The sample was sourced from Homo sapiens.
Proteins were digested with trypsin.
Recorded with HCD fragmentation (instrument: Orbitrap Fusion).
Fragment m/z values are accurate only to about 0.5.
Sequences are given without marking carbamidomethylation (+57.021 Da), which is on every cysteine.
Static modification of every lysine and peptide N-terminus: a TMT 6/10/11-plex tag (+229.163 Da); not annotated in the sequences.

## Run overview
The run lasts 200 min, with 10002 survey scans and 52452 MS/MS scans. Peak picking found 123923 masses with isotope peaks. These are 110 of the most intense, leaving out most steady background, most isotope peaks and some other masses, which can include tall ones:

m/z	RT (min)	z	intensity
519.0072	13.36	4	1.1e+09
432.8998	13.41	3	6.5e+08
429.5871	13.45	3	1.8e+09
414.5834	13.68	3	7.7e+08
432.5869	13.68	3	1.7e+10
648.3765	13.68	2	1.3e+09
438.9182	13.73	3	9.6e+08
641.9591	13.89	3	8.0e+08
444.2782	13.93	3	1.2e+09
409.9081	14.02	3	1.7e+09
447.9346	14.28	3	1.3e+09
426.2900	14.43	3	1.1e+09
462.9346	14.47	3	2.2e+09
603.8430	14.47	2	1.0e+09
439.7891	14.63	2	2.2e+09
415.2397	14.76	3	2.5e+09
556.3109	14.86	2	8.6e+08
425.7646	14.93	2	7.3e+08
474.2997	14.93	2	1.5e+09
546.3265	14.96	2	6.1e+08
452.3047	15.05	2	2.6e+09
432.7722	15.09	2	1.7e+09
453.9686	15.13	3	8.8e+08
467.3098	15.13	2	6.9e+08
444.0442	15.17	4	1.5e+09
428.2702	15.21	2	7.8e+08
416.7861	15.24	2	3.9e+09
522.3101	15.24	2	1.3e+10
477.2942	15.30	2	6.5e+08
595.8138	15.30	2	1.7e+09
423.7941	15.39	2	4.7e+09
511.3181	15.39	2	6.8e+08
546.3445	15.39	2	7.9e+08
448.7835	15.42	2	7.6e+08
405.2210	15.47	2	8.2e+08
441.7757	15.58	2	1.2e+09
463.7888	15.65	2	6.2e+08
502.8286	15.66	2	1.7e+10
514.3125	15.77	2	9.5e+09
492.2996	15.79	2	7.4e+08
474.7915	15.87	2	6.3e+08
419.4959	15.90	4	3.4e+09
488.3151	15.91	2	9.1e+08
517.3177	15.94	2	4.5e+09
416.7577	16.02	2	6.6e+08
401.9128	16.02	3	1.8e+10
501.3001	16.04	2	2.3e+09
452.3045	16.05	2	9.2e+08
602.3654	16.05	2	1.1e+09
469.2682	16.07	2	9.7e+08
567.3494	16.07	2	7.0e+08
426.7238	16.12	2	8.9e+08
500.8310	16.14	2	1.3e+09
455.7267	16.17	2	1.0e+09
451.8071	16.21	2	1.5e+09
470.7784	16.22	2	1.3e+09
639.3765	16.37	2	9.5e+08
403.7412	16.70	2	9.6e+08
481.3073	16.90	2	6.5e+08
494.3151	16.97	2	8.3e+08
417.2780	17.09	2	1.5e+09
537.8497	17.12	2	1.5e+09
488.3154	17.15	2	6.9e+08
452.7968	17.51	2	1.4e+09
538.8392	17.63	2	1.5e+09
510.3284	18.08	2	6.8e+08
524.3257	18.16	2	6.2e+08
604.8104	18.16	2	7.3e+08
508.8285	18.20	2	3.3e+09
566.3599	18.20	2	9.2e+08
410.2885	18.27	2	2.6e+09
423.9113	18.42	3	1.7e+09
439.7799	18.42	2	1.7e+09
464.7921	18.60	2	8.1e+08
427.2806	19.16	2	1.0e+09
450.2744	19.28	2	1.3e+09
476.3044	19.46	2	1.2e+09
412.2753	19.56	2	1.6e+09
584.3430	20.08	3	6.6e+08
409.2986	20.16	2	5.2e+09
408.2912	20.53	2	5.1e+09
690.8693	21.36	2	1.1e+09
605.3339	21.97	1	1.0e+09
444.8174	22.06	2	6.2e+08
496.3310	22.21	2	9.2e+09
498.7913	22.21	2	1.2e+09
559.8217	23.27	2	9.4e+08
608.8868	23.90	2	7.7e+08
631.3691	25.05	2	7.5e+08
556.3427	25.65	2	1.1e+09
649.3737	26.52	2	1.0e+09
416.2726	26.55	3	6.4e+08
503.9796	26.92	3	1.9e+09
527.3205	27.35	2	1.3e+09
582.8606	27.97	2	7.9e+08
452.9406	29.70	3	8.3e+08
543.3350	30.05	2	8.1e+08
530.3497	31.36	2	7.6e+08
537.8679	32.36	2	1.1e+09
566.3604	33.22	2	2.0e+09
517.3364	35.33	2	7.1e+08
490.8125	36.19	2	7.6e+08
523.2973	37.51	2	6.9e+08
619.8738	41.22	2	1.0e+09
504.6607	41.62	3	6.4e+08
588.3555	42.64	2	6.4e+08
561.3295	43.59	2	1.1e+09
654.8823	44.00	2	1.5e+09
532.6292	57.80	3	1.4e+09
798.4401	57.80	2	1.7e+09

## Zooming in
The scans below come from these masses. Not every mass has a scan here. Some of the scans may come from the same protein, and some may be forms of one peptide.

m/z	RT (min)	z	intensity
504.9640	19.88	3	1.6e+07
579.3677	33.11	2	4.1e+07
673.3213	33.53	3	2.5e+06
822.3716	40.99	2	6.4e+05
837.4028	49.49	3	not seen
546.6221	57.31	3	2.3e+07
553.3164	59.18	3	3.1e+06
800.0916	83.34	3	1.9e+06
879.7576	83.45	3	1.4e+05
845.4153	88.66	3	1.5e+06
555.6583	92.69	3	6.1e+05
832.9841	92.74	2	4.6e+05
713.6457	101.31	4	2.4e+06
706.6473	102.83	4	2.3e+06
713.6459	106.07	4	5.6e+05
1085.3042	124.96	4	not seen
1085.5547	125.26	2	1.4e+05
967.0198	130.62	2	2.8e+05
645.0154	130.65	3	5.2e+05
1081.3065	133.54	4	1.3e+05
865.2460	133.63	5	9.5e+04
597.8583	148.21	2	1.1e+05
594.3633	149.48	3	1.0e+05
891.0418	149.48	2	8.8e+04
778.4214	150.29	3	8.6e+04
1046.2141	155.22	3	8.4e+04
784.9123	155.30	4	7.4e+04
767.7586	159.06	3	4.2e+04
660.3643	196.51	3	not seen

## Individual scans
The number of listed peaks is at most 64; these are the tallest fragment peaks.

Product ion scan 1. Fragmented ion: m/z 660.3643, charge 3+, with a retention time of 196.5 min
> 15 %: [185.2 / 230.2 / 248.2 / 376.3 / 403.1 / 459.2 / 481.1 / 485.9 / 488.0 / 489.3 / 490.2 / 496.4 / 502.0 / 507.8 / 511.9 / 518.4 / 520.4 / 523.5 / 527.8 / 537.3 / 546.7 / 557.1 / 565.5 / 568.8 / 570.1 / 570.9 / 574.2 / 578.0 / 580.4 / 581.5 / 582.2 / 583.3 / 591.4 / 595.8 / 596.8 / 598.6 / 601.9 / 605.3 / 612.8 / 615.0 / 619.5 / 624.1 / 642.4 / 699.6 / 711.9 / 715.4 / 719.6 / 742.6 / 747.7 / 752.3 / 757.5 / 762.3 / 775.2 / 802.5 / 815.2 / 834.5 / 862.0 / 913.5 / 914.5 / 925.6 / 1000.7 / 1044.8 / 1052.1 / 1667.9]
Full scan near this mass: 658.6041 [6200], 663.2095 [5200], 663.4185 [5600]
Peptide matches: none found

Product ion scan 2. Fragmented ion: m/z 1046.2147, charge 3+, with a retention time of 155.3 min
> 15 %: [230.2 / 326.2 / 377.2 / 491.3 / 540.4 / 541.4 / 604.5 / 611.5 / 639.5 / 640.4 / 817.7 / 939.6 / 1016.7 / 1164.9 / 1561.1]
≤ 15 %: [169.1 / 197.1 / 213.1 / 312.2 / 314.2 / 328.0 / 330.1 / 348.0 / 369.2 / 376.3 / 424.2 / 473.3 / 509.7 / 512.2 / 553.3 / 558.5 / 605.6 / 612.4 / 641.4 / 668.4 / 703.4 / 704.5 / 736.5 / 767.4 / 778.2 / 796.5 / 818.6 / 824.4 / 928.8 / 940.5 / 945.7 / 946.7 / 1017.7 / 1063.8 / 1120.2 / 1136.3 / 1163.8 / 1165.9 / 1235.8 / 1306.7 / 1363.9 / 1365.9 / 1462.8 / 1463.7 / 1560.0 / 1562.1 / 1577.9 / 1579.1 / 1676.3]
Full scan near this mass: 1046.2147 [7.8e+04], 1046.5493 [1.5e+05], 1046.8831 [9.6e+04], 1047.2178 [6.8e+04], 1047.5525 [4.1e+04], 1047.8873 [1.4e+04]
Peptide matches:
1. FYVPPTQEDGVDPVEAFAQNVLS[Formyl]K [90%]
Protein: FACT complex subunit SSRP1 (SSRP1, Q08945)
Fragment annotation: 376.3: y1 | 491.3: y2 | 604.5: y3 | 703.4: y4 | 817.7: y5 | 945.7: y6 | 1016.7: y7 | 1163.8: y8 | 1363.9: y10 | 1560.0: y12 | 377.2: b1 | 540.4: b2 | 639.5: b3 | 736.5: b4 | 1306.7: b9 | 1577.9: b12 | 611.5: a3 | 541.4: b2+i | 605.6: y3+i | 818.6: y5+i | 1017.7: y7+i

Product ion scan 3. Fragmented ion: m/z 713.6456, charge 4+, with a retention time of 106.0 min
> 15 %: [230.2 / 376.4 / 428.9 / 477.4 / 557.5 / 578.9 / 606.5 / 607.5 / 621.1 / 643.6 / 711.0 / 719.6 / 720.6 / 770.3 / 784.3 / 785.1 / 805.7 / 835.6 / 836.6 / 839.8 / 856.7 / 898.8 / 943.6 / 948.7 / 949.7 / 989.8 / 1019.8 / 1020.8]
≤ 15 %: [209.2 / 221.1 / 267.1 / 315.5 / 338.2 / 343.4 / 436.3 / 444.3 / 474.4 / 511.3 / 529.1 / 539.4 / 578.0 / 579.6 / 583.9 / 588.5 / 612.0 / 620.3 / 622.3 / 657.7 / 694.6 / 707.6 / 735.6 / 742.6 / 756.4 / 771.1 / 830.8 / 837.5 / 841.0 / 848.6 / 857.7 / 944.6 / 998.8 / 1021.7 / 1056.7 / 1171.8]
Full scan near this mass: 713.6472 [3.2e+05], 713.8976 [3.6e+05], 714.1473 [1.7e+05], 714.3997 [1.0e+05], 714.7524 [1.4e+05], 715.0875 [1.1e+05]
Peptide matches:
1. LTLYDIAHT[Formyl]PGVAADLSHIETK [90%]
Protein: Malate dehydrogenase, mitochondrial (MDH2, P40926)
Fragment annotation: 376.4: y1 | 477.4: y2 | 606.5: y3 | 719.6: y4 | 856.7: y5 | 428.9: y5^2 | 943.6: y6 | 1056.7: y7 | 529.1: y7^2 | 1171.8: y8 | 657.7: y10^2 | 735.6: y12^2 | 784.3: y13^2 | 848.6: y14^2 | 343.4: b1 | 557.5: b3 | 835.6: b5 | 948.7: b6 | 1019.8: b7 | 578.9: b8^2 | 643.6: b9^2 | 770.3: b12^2 | 805.7: b13^2 | 898.8: b15^2 | 998.8: b17^2 | 588.5: y3-H2O | 989.8: b17-H2O^2 | 607.5: y3+i | 836.6: b5+i | 857.7: y5+i | 944.6: y6+i | 949.7: b6+i | 1020.8: b7+i

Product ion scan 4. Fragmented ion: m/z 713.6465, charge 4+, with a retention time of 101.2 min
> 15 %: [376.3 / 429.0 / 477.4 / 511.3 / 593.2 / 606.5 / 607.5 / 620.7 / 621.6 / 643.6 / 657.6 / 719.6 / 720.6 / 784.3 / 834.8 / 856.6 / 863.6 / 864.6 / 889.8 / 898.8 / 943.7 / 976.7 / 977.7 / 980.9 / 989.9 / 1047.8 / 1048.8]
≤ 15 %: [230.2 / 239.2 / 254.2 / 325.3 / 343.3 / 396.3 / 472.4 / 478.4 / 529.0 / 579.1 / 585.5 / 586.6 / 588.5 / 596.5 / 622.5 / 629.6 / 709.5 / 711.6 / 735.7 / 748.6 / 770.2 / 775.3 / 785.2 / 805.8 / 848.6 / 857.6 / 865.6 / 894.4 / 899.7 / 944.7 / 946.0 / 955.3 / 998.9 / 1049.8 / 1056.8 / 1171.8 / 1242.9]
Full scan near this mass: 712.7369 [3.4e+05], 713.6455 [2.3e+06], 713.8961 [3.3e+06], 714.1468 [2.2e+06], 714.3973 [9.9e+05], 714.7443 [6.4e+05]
Same precursor as scan 3, but 5 min earlier. A modification may sit on another residue here, which would move the fragments between the two sites. Recurring here: scan 3's y5^2, y6, y7, y7^2, y8, y10^2, y12^2 and y13^2.
Peptide matches:
1. LT[Formyl]LYDIAHTPGVAADLSHIETK [85%]
Protein: Malate dehydrogenase, mitochondrial (MDH2, P40926)
Fragment annotation: 376.3: y1 | 477.4: y2 | 606.5: y3 | 719.6: y4 | 856.6: y5 | 429.0: y5^2 | 943.7: y6 | 1056.8: y7 | 529.0: y7^2 | 1171.8: y8 | 1242.9: y9 | 657.6: y10^2 | 735.7: y12^2 | 784.3: y13^2 | 834.8: y14^2 | 343.3: b1 | 472.4: b2 | 585.5: b3 | 748.6: b4 | 863.6: b5 | 976.7: b6 | 1047.8: b7 | 593.2: b8^2 | 643.6: b9^2 | 770.2: b12^2 | 805.8: b13^2 | 898.8: b15^2 | 955.3: b16^2 | 998.9: b17^2 | 588.5: y3-H2O | 775.3: y13-H2O^2 | 894.4: y15-H2O^2 | 711.6: b11-H2O^2 | 889.8: b15-H2O^2 | 709.5: p-H2O^4 | 478.4: y2+i | 607.5: y3+i | 857.6: y5+i | 864.6: b5+i | 944.7: y6+i | 977.7: b6+i | 1048.8: b7+i

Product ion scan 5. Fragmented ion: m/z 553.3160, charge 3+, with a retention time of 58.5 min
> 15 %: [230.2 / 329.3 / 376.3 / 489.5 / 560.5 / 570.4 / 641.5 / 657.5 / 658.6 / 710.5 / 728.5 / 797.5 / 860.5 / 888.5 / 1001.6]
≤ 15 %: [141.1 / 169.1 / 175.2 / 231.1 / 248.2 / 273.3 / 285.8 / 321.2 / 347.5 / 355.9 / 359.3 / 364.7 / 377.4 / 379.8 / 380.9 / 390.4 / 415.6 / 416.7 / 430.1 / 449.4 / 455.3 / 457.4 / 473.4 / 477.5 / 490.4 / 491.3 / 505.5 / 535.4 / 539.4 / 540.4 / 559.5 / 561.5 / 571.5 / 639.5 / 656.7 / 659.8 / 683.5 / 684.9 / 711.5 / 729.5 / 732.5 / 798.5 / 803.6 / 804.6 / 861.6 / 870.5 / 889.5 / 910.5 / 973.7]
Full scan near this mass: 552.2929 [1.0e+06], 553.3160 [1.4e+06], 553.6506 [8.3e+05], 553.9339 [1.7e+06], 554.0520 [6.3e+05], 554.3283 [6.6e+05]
Peptide matches:
1. PQDASCLPALK [99%]
Protein: Presequence protease, mitochondrial (PITRM1, Q5JRX3)
Fragment annotation: 376.3: y1 | 489.5: y2 | 560.5: y3 | 657.5: y4 | 329.3: y4^2 | 455.3: b2 | 570.4: b3 | 285.8: b3^2 | 641.5: b4 | 728.5: b5 | 364.7: b5^2 | 888.5: b6 | 1001.6: b7 | 639.5: y4-H2O | 710.5: b5-H2O | 355.9: b5-H2O^2 | 870.5: b6-H2O | 377.4: y1+i | 490.4: y2+i | 561.5: y3+i | 571.5: b3+i | 658.6: y4+i | 729.5: b5+i | 889.5: b6+i

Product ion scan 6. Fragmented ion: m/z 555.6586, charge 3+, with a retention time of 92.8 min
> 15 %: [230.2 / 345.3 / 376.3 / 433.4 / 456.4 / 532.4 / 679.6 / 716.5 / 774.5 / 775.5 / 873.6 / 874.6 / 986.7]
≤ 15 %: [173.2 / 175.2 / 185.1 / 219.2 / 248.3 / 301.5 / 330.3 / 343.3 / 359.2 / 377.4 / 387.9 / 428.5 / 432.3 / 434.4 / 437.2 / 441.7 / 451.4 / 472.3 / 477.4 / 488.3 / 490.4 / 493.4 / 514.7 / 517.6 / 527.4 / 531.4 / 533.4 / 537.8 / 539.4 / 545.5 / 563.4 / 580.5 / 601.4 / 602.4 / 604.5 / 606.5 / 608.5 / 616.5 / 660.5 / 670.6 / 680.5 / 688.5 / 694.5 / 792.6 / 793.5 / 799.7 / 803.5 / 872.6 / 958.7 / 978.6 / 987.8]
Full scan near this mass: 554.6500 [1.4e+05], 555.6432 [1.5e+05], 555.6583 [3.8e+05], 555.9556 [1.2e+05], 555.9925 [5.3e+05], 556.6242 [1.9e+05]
Peptide matches:
1. N[Deamidated]SLGGDVLFVGK [98%]
Protein: 5'-3' exoribonuclease 2 (XRN2, Q9H0D6)
Fragment annotation: 376.3: y1 | 433.4: y2 | 532.4: y3 | 679.6: y4 | 792.6: y5 | 345.3: b1 | 432.3: b2 | 545.5: b3 | 774.5: b6 | 873.6: b7 | 986.7: b8 | 527.4: b3-H2O | 428.5: b7-H2O^2 | 377.4: y1+i | 434.4: y2+i | 533.4: y3+i | 680.5: y4+i | 775.5: b6+i | 793.5: y5+i | 874.6: b7+i | 987.8: b8+i

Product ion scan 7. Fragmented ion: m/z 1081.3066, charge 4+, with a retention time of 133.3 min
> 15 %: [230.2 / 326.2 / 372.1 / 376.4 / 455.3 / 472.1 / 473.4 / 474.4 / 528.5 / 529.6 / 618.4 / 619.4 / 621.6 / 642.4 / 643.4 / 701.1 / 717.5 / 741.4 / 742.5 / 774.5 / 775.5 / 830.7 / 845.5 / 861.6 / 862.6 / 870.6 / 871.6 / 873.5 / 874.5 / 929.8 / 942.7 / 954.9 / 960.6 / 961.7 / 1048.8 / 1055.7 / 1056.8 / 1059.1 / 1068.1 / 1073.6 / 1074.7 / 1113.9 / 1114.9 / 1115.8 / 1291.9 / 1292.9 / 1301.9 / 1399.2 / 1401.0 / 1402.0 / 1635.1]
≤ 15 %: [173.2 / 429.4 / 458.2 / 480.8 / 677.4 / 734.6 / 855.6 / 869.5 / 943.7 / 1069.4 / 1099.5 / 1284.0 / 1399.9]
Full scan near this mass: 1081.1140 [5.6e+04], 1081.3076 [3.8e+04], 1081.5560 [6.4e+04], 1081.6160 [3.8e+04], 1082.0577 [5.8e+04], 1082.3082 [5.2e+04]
Peptide matches:
1. ICDVGVSLPLDENMTVTDPEACYIGTEPWKPK [90%]
Protein: Lymphokine-activated killer T-cell-originated protein kinase (PBK, Q96KB5)
Fragment annotation: 376.4: y1 | 473.4: y2 | 830.7: y3 | 1113.9: y5 | 1401.0: y8 | 701.1: y8^2 | 618.4: b3 | 717.5: b4 | 774.5: b5 | 873.5: b6 | 960.6: b7 | 1073.6: b8 | 642.4: b10^2 | 855.6: b6-H2O | 1055.7: b8-H2O | 474.4: y2+i | 874.5: b6+i | 1056.8: b8-H2O+i | 1074.7: b8+i | 1402.0: y8+i

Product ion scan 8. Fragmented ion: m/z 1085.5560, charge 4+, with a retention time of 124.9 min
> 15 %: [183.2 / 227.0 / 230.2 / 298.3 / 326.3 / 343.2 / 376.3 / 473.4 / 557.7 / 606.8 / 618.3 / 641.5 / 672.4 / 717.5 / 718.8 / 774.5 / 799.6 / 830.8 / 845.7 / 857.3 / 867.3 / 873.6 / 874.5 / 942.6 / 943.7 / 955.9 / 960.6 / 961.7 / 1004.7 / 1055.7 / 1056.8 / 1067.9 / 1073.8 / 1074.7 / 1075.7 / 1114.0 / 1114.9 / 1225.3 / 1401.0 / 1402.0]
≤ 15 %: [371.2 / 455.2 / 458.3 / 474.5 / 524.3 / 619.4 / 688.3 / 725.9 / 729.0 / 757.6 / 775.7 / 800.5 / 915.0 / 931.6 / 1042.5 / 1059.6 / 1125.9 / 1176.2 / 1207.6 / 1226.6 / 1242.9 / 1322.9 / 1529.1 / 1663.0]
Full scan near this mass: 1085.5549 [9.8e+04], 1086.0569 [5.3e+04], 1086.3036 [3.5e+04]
Peptide matches:
1. ICDVGVSLPLDENM[Oxidation]TVTDPEACYIGTEPWKPK selected as M+1 [98%]
Protein: Lymphokine-activated killer T-cell-originated protein kinase (PBK, Q96KB5)
Fragment annotation: 376.3: y1 | 473.4: y2 | 830.8: y3 | 1114.0: y5 | 557.7: y5^2 | 1242.9: y6 | 672.4: y7^2 | 1401.0: y8 | 757.6: y9^2 | 1067.9: y14^2 | 1225.3: y17^2 | 343.2: b1 | 618.3: b3 | 717.5: b4 | 774.5: b5 | 873.6: b6 | 960.6: b7 | 1073.8: b8 | 942.6: b7-H2O | 1055.7: b8-H2O | 1322.9: b22-H2O^2 | 474.5: y2+i | 619.4: b3+i | 943.7: b7-H2O+i | 961.7: b7+i | 1056.8: b8-H2O+i | 1074.7: b8+i | 1114.9: y5+i | 1402.0: y8+i

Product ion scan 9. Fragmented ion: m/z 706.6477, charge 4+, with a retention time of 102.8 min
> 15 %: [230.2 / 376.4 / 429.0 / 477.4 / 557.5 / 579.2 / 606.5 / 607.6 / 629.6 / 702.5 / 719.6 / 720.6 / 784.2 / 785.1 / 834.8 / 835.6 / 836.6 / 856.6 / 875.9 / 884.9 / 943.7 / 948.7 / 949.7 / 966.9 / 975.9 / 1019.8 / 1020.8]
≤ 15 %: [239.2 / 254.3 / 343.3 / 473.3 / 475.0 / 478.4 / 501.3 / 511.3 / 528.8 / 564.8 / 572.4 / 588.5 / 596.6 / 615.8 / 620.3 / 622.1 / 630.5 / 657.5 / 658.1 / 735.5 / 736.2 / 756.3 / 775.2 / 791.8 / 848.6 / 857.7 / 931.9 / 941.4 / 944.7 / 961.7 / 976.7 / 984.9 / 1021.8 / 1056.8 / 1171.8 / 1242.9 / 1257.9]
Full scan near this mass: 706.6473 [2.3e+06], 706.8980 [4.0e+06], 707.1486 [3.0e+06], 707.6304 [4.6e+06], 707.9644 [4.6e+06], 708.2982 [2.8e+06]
Compared with scan 3, the neutral mass is about 27.99 Da lighter. The peaks in common include that scan's y5^2, y6, y7, y7^2, y8, y10^2, y12^2 and y13^2. Shifted by that mass, divided by the ion's charge: scan 3's b9^2 to 629.6, b12^2 to 756.3, b13^2 to 791.8, b15^2 to 884.9, b17^2 to 984.9.
Peptide matches:
1. LTLYDIAHTPGVAADLSHIETK [99%]
Protein: Malate dehydrogenase, mitochondrial (MDH2, P40926)
Fragment annotation: 376.4: y1 | 477.4: y2 | 606.5: y3 | 719.6: y4 | 856.6: y5 | 429.0: y5^2 | 943.7: y6 | 1056.8: y7 | 528.8: y7^2 | 1171.8: y8 | 1242.9: y9 | 622.1: y9^2 | 657.5: y10^2 | 735.5: y12^2 | 784.2: y13^2 | 834.8: y14^2 | 343.3: b1 | 557.5: b3 | 835.6: b5 | 948.7: b6 | 475.0: b6^2 | 1019.8: b7 | 579.2: b8^2 | 1257.9: b9 | 629.6: b9^2 | 756.3: b12^2 | 791.8: b13^2 | 884.9: b15^2 | 941.4: b16^2 | 984.9: b17^2 | 588.5: y3-H2O | 775.2: y13-H2O^2 | 478.4: y2+i | 607.6: y3+i | 836.6: b5+i | 857.7: y5+i | 944.7: y6+i | 949.7: b6+i | 1020.8: b7+i

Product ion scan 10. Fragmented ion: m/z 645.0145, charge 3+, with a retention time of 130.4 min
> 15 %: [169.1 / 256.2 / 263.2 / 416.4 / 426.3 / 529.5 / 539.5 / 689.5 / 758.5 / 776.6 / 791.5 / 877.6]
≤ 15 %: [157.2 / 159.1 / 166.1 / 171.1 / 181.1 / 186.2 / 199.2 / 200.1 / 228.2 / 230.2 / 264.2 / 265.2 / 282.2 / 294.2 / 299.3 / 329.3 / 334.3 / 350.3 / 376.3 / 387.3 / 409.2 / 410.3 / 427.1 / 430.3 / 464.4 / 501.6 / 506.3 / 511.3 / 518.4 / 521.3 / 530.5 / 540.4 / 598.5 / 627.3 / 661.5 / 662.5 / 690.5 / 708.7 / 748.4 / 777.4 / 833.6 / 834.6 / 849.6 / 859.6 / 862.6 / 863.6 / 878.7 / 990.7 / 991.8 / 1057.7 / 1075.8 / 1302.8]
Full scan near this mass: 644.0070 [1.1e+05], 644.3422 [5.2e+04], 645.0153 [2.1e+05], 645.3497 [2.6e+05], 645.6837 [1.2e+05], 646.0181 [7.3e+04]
Peptide matches:
1. SVLCSTPTINIPASPF [99%]
Protein: Lymphokine-activated killer T-cell-originated protein kinase (PBK, Q96KB5)
Fragment annotation: 166.1: y1 | 263.2: y2 | 350.3: y3 | 518.4: y5 | 416.4: b2 | 529.5: b3 | 689.5: b4 | 776.6: b5 | 877.6: b6 | 1075.8: b8 | 1302.8: b10 | 708.7: b11^2 | 758.5: b5-H2O | 859.6: b6-H2O | 1057.7: b8-H2O | 501.6: a3 | 661.5: a4 | 849.6: a6 | 530.5: b3+i | 690.5: b4+i | 777.4: b5+i | 878.7: b6+i

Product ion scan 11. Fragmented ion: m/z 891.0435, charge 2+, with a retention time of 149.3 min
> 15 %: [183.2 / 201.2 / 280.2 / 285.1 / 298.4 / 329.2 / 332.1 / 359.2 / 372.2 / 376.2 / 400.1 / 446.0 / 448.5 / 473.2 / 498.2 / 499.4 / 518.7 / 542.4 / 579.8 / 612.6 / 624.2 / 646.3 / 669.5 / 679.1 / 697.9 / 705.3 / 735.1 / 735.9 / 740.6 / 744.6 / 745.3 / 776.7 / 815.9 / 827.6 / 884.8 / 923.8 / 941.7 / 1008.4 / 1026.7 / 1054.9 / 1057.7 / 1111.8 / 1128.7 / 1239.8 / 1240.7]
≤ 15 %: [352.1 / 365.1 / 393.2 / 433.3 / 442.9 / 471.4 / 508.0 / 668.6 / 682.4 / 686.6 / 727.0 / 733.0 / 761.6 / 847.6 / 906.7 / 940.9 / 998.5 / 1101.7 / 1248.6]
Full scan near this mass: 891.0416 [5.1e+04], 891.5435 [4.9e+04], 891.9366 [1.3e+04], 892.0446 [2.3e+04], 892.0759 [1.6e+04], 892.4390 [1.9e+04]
Peptide matches:
1. VAVLGASGGIGQPLSLL [99%]
Protein: Malate dehydrogenase, mitochondrial (MDH2, P40926)
Fragment annotation: 332.1: y3 | 542.4: y5 | 329.2: b1 | 499.4: b3 | 612.6: b4 | 669.5: b5 | 740.6: b6 | 827.6: b7 | 941.7: b9 | 1111.8: b11 | 1239.8: b12 | 471.4: a3 | 1026.7: a10 | 1240.7: b12+i

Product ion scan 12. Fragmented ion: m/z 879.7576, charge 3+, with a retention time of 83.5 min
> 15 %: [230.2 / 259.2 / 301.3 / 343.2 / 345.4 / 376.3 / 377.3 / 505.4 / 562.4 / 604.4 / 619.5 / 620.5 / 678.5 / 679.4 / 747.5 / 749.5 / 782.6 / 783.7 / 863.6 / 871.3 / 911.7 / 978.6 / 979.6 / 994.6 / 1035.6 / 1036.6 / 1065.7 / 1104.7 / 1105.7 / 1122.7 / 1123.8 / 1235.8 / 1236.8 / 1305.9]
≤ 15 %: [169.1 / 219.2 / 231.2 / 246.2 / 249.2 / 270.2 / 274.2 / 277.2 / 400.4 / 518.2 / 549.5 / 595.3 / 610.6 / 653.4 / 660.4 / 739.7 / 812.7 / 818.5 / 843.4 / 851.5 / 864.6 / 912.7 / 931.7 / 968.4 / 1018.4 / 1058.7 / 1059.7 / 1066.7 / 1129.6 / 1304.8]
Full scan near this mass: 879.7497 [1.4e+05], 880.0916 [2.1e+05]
Peptide matches:
1. AFTEANDGSLCLAM[Oxidation]EYGGEK [99%]
Protein: Lymphokine-activated killer T-cell-originated protein kinase (PBK, Q96KB5)
Fragment annotation: 376.3: y1 | 505.4: y2 | 562.4: y3 | 619.5: y4 | 782.6: y5 | 911.7: y6 | 1058.7: y7 | 1129.6: y8 | 301.3: b1 | 549.5: b3 | 678.5: b4 | 749.5: b5 | 863.6: b6 | 978.6: b7 | 1035.6: b8 | 1122.7: b9 | 1235.8: b10 | 660.4: b4-H2O | 1104.7: b9-H2O | 377.3: y1+i | 620.5: y4+i | 679.4: b4+i | 783.7: y5+i | 864.6: b6+i | 912.7: y6+i | 979.6: b7+i | 1036.6: b8+i | 1123.8: b9+i | 1236.8: b10+i

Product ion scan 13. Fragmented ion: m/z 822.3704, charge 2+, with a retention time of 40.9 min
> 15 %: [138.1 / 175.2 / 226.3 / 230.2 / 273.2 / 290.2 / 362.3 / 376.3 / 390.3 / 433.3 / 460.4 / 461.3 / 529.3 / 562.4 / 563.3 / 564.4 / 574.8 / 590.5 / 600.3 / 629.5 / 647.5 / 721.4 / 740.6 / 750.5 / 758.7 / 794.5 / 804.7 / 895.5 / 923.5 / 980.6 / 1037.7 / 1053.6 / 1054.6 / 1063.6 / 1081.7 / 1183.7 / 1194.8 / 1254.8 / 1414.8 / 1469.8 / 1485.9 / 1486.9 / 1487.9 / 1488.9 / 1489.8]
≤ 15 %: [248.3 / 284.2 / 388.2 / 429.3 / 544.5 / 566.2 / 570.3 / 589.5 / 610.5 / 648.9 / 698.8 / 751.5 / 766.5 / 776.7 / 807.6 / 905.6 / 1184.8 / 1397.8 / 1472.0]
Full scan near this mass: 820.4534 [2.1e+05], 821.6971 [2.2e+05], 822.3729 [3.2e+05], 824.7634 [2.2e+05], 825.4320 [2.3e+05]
Peptide matches:
1. CAEGFEGTLCDR [99%]
Protein: Neurogenic locus notch homolog protein 3 (NOTCH3, Q9UM47)
Fragment annotation: 175.2: y1 | 290.2: y2 | 721.4: y6 | 1054.6: y9 | 1183.7: y10 | 1254.8: y11 | 390.3: b1 | 461.3: b2 | 590.5: b3 | 647.5: b4 | 794.5: b5 | 923.5: b6 | 980.6: b7 | 1081.7: b8 | 1194.8: b9 | 1469.8: b11 | 273.2: y2-NH3 | 629.5: b4-H2O | 905.6: b6-H2O | 1063.6: b8-H2O | 362.3: a1 | 562.4: a3 | 766.5: a5 | 895.5: a6 | 1053.6: a8 | 433.3: y3-NH3 or a2 | 1184.8: y10+i

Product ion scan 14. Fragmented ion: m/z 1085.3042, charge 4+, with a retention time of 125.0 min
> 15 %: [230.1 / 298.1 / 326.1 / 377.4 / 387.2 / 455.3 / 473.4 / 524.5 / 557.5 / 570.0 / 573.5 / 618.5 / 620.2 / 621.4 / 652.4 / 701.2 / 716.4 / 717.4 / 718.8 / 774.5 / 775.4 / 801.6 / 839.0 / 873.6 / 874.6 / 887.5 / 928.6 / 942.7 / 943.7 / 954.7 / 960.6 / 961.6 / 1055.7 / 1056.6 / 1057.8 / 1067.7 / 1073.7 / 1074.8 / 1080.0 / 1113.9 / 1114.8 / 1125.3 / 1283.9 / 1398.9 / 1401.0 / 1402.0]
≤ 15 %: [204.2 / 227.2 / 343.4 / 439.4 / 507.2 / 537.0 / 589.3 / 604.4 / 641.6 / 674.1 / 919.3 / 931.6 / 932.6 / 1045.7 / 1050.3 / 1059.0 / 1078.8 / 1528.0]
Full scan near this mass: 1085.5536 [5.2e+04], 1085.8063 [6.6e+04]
Against scan 7, the neutral mass is about 15.99 Da heavier. The peaks in common include scan 7's b5, b6, b7, b8, y2, y5, y8 and y8^2.
Peptide matches:
1. ICDVGVSLPLDENM[Oxidation]TVTDPEACYIGTEPWKPK [99%]
Protein: Lymphokine-activated killer T-cell-originated protein kinase (PBK, Q96KB5)
Fragment annotation: 473.4: y2 | 1113.9: y5 | 557.5: y5^2 | 1401.0: y8 | 701.2: y8^2 | 919.3: y11^2 | 954.7: y12^2 | 1067.7: y14^2 | 1125.3: y15^2 | 343.4: b1 | 618.5: b3 | 774.5: b5 | 873.6: b6 | 960.6: b7 | 1073.7: b8 | 1283.9: b10 | 1398.9: b11 | 1528.0: b12 | 1055.7: b8-H2O | 1045.7: b17^2 or a8 | 775.4: b5+i | 874.6: b6+i | 961.6: b7+i | 1056.6: b8-H2O+i | 1074.8: b8+i | 1114.8: y5+i

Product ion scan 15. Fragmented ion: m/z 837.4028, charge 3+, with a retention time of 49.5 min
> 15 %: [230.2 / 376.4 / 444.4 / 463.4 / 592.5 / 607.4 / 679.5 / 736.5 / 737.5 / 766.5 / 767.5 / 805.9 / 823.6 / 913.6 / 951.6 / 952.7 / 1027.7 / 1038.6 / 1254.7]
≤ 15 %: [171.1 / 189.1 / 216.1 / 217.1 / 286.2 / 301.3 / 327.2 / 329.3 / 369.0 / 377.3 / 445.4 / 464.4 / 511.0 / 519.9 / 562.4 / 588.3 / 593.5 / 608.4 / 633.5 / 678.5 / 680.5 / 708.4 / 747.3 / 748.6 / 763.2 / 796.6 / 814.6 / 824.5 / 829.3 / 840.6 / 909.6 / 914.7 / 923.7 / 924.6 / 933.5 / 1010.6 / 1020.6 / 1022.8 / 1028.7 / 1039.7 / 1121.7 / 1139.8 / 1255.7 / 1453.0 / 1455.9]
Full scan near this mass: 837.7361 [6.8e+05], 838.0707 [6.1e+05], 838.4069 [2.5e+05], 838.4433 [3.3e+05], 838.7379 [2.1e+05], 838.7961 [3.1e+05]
Peptide matches:
1. VDYESQSTDTQNFSSESK [99%]
Protein: Insulin-like growth factor-binding protein 3 (IGFBP3, P17936)
Fragment annotation: 376.4: y1 | 463.4: y2 | 592.5: y3 | 679.5: y4 | 766.5: y5 | 913.6: y6 | 1027.7: y7 | 329.3: b1 | 444.4: b2 | 607.4: b3 | 736.5: b4 | 823.6: b5 | 951.6: b6 | 1038.6: b7 | 519.9: b7^2 | 1139.8: b8 | 1254.7: b9 | 678.5: b10^2 | 748.6: y5-H2O | 933.5: b6-H2O | 1020.6: b7-H2O | 1121.7: b8-H2O | 301.3: a1 | 708.4: a4 | 1010.6: y7-NH3 or a7 | 377.3: y1+i | 464.4: y2+i | 593.5: y3+i | 608.4: b3+i | 680.5: y4+i | 737.5: b4+i | 767.5: y5+i | 824.5: b5+i | 914.7: y6+i | 1028.7: y7+i | 1039.7: b7+i | 1255.7: b9+i

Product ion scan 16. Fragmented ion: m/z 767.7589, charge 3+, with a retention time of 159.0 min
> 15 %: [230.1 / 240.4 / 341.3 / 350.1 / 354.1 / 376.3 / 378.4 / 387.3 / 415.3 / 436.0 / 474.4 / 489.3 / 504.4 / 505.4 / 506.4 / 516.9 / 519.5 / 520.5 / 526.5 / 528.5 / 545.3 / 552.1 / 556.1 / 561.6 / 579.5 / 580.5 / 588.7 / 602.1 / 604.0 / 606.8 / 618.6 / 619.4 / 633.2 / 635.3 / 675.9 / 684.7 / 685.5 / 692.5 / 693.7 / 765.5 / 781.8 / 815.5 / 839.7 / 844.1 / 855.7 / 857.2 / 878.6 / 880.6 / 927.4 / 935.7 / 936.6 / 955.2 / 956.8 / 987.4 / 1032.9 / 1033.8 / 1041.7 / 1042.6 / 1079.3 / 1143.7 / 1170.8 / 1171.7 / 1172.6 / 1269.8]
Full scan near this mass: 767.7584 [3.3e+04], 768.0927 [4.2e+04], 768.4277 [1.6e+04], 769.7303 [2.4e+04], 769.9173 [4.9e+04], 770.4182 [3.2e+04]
Peptide matches:
1. YWLFSDEVPGLFIEK [99%]
Protein: Tyrosine-protein kinase BAZ1B (BAZ1B, Q9UIG0)
Fragment annotation: 376.3: y1 | 505.4: y2 | 618.6: y3 | 765.5: y4 | 878.6: y5 | 935.7: y6 | 1032.9: y7 | 516.9: y7^2 | 955.2: y14^2 | 579.5: b2 | 692.5: b3 | 839.7: b4 | 1041.7: b6 | 1170.8: b7 | 1269.8: b8 | 619.4: y3+i | 936.6: y6+i | 1033.8: y7+i

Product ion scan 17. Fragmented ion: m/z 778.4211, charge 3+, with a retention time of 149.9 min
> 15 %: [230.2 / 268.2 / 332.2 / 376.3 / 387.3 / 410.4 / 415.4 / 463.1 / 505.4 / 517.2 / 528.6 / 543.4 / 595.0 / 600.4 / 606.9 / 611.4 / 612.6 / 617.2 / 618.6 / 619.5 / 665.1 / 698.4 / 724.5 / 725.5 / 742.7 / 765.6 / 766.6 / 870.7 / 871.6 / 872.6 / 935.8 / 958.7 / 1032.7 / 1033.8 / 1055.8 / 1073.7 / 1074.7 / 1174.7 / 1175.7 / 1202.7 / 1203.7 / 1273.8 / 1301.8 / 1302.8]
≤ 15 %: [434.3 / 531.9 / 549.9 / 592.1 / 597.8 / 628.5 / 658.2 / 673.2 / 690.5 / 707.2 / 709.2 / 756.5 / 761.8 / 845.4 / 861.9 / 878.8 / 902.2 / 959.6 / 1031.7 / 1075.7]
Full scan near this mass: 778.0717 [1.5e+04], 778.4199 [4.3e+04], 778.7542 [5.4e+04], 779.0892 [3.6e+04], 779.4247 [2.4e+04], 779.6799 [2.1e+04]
Compared with scan 16, this peptide measures about 31.99 Da heavier. Shared peaks include scan 16's y1, y2, y3, y4, y5, y6, y7 and y7^2. Shifted by that mass: scan 16's b2 to 611.4, b3 to 724.5, b4 to 871.6, b6 to 1073.7, b7 to 1202.7.
Peptide matches:
1. YW[Dioxidation]LFSDEVPGLFIEK [85%]
Protein: Tyrosine-protein kinase BAZ1B (BAZ1B, Q9UIG0)
Fragment annotation: 376.3: y1 | 505.4: y2 | 618.6: y3 | 765.6: y4 | 878.8: y5 | 935.8: y6 | 1032.7: y7 | 517.2: y7^2 | 611.4: b2 | 724.5: b3 | 871.6: b4 | 958.7: b5 | 1073.7: b6 | 1202.7: b7 | 1301.8: b8 | 619.5: y3+i | 725.5: b3+i | 766.6: y4+i | 872.6: b4+i | 959.6: b5+i | 1033.8: y7+i | 1074.7: b6+i | 1203.7: b7+i

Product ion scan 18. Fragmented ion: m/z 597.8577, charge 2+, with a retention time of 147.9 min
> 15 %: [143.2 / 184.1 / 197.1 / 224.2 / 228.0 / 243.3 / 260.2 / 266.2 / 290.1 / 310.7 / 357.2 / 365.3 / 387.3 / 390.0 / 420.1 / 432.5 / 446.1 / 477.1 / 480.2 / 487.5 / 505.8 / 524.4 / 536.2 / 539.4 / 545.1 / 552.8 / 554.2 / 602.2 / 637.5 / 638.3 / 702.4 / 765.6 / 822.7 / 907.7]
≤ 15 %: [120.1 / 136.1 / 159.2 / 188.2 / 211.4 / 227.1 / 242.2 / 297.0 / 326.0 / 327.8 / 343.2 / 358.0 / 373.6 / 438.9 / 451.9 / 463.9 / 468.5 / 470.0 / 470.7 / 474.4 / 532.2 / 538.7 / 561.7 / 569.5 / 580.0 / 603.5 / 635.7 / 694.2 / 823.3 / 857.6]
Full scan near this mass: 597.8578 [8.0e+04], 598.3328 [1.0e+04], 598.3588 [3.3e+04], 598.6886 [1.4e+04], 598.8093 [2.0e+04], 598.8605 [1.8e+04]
Peptide matches: unknown

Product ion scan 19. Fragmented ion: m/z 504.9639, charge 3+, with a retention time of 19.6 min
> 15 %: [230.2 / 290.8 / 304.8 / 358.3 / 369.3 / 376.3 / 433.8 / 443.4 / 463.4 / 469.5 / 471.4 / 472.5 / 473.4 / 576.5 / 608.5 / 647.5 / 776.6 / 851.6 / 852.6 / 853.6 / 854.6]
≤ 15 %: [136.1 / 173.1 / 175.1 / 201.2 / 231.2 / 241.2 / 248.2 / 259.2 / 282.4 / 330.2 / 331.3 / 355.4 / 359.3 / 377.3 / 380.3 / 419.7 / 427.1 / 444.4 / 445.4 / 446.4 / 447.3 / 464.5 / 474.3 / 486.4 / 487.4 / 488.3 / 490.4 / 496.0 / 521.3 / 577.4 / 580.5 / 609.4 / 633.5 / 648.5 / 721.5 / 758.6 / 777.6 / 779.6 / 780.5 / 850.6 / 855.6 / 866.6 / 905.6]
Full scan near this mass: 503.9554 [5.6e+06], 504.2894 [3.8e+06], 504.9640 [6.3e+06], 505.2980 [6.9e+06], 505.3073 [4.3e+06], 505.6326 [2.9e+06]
Peptide matches:
1. QIHEEALSK [99%]
Protein: Presequence protease, mitochondrial (PITRM1, Q5JRX3)
Fragment annotation: 376.3: y1 | 463.4: y2 | 576.5: y3 | 647.5: y4 | 776.6: y5 | 905.6: y6 | 358.3: b1 | 471.4: b2 | 608.5: b3 | 304.8: b3^2 | 369.3: b4^2 | 866.6: b5 | 433.8: b5^2 | 469.5: b6^2 | 445.4: y2-H2O | 758.6: y5-H2O | 330.2: a1 | 443.4: a2 | 580.5: a3 | 359.3: b1+i | 377.3: y1+i | 464.5: y2+i | 472.5: b2+i | 577.4: y3+i | 609.4: b3+i | 648.5: y4+i | 777.6: y5+i

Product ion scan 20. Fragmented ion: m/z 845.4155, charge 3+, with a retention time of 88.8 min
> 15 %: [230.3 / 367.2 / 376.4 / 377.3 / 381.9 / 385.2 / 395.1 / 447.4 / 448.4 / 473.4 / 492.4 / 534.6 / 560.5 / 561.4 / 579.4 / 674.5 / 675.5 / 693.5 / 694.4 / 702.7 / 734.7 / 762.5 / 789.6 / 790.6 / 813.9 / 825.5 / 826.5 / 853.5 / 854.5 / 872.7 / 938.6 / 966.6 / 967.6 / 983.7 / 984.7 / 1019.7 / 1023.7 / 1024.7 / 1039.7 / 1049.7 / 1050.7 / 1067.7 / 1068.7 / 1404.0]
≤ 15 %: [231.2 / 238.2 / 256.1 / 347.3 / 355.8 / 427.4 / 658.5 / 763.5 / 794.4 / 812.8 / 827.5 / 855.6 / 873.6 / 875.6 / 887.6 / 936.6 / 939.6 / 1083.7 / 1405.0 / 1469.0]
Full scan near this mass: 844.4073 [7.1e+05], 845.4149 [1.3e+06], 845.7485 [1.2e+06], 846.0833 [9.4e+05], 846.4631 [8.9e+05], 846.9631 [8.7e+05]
Peptide matches:
1. FDSNCITPGTEFM[Oxidation]DNLAK [99%]
Protein: 5'-3' exoribonuclease 2 (XRN2, Q9H0D6)
Fragment annotation: 376.4: y1 | 447.4: y2 | 560.5: y3 | 674.5: y4 | 789.6: y5 | 936.6: y6 | 1083.7: y7 | 734.7: y11^2 | 492.4: b2 | 579.4: b3 | 693.5: b4 | 347.3: b4^2 | 853.5: b5 | 966.6: b6 | 1067.7: b7 | 1049.7: b7-H2O | 825.5: a5 | 938.6: a6 | 448.4: y2+i | 561.4: y3+i | 675.5: y4+i | 694.4: b4+i | 790.6: y5+i | 854.5: b5+i | 967.6: b6+i | 1050.7: b7-H2O+i | 1068.7: b7+i

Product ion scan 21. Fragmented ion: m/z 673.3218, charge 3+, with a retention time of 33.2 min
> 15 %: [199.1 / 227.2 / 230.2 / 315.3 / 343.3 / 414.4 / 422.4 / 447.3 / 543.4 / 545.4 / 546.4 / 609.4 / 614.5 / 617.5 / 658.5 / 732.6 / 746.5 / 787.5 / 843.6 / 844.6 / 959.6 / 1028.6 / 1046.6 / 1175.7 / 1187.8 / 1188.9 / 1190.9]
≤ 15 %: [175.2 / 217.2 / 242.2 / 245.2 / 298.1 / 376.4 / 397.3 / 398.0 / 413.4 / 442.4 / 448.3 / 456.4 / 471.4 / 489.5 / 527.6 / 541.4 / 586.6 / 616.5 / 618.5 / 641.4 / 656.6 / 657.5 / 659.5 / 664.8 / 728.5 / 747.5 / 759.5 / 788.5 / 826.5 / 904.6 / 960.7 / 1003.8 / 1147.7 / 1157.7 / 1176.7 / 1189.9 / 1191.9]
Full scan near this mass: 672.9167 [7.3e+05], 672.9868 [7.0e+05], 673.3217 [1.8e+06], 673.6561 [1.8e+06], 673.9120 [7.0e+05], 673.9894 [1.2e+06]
Peptide matches:
1. LAEDEGDSEPEAVGQSR [99%]
Protein: Tyrosine-protein kinase BAZ1B (BAZ1B, Q9UIG0)
Fragment annotation: 175.2: y1 | 447.3: y4 | 546.4: y5 | 617.5: y6 | 746.5: y7 | 843.6: y8 | 422.4: y8^2 | 616.5: y12^2 | 343.3: b1 | 414.4: b2 | 543.4: b3 | 658.5: b4 | 787.5: b5 | 959.6: b7 | 1046.6: b8 | 1175.7: b9 | 245.2: y2-NH3 | 413.4: y8-H2O^2 | 315.3: a1 | 759.5: a5 | 448.3: y4+i | 618.5: y6+i | 659.5: b4+i | 747.5: y7+i | 788.5: b5+i | 960.7: b7+i | 1176.7: b9+i

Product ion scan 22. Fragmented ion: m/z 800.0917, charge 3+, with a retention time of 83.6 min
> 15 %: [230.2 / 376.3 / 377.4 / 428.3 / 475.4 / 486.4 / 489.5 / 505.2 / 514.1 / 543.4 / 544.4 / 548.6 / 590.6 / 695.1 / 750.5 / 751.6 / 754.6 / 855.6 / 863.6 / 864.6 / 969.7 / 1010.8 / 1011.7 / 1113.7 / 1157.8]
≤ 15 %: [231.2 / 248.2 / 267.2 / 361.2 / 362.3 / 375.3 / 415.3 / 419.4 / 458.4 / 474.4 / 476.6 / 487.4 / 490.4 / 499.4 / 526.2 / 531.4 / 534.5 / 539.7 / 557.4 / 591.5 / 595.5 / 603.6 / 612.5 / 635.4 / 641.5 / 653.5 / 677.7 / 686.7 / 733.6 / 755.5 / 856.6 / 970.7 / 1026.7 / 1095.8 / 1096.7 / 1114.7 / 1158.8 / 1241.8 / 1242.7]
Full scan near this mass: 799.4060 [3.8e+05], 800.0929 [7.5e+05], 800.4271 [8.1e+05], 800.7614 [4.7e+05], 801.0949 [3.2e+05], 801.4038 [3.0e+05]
Peptide matches:
1. ANAGPNTNGSQFFICTIK [99%]
Protein: Peptidyl-prolyl cis-trans isomerase F, mitochondrial (PPIF, P30405)
Fragment annotation: 376.3: y1 | 489.5: y2 | 590.6: y3 | 750.5: y4 | 863.6: y5 | 1010.8: y6 | 1157.8: y7 | 415.3: b2 | 486.4: b3 | 543.4: b4 | 754.6: b6 | 855.6: b7 | 969.7: b8 | 1026.7: b9 | 514.1: b9^2 | 1113.7: b10 | 557.4: b10^2 | 1241.8: b11 | 695.1: b12^2 | 458.4: a3 | 612.5: a5 or b11-H2O^2 | 377.4: y1+i | 487.4: b3+i | 490.4: y2+i | 544.4: b4+i | 591.5: y3+i | 755.5: b6+i | 856.6: b7+i | 864.6: y5+i | 970.7: b8+i | 1011.7: y6+i | 1114.7: b10+i | 1158.8: y7+i | 1242.7: b11+i

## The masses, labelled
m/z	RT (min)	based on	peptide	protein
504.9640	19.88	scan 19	QIHEEALSK	PITRM1
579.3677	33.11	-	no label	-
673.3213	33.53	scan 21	LAEDEGDSEPEAVGQSR	BAZ1B
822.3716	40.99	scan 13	CAEGFEGTLCDR	NOTCH3
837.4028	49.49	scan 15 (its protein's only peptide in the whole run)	VDYESQSTDTQNFSSESK	IGFBP3 (rests on one peptide)
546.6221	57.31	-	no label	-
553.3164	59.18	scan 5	PQDASCLPALK	PITRM1
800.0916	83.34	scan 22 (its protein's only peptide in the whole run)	ANAGPNTNGSQFFICTIK	PPIF (rests on one peptide)
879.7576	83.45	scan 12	AFTEANDGSLCLAM[Oxidation]EYGGEK	PBK
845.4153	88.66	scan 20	FDSNCITPGTEFM[Oxidation]DNLAK	XRN2
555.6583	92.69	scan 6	N[Deamidated]SLGGDVLFVGK	XRN2
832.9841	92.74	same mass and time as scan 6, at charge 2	N[Deamidated]SLGGDVLFVGK	XRN2
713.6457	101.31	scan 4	LT[Formyl]LYDIAHTPGVAADLSHIETK	MDH2
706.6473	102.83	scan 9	LTLYDIAHTPGVAADLSHIETK	MDH2
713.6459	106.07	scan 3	LTLYDIAHT[Formyl]PGVAADLSHIETK	MDH2
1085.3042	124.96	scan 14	ICDVGVSLPLDENM[Oxidation]TVTDPEACYIGTEPWKPK	PBK
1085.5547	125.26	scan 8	ICDVGVSLPLDENM[Oxidation]TVTDPEACYIGTEPWKPK selected as M+1	PBK
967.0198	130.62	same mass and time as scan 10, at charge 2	SVLCSTPTINIPASPF	PBK
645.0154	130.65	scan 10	SVLCSTPTINIPASPF	PBK
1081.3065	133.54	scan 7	ICDVGVSLPLDENMTVTDPEACYIGTEPWKPK	PBK
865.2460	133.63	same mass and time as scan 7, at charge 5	ICDVGVSLPLDENMTVTDPEACYIGTEPWKPK	PBK
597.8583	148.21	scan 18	no label	-
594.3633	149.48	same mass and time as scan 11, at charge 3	VAVLGASGGIGQPLSLL	MDH2
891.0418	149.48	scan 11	VAVLGASGGIGQPLSLL	MDH2
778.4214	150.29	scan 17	YW[Dioxidation]LFSDEVPGLFIEK	BAZ1B
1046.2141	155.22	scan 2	FYVPPTQEDGVDPVEAFAQNVLS[Formyl]K	SSRP1
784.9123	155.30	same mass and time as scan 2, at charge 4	FYVPPTQEDGVDPVEAFAQNVLS[Formyl]K	SSRP1
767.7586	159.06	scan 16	YWLFSDEVPGLFIEK	BAZ1B
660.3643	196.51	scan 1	no label	-

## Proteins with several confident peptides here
- Scans 3, 4, 9 and 11: 2 peptides of Malate dehydrogenase, mitochondrial (MDH2, P40926). These scans cover residues 27-43 and 53-74 of its 338 residues.
- Scans 5 and 19: 2 peptides of Presequence protease, mitochondrial (PITRM1, Q5JRX3). These scans cover residues 279-287 and 551-561 of its 1037 residues.
- Scans 6 and 20: 2 peptides of 5'-3' exoribonuclease 2 (XRN2, Q9H0D6). These scans cover residues 155-172 and 677-688 of its 950 residues.
- Scans 7, 8, 10, 12 and 14: 3 peptides of Lymphokine-activated killer T-cell-originated protein kinase (PBK, Q96KB5). These scans cover residues 19-34, 102-121 and 184-215 of its 322 residues.
- Scans 16, 17 and 21: 2 peptides of Tyrosine-protein kinase BAZ1B (BAZ1B, Q9UIG0). These scans cover residues 912-926 and 1461-1477 of its 1483 residues.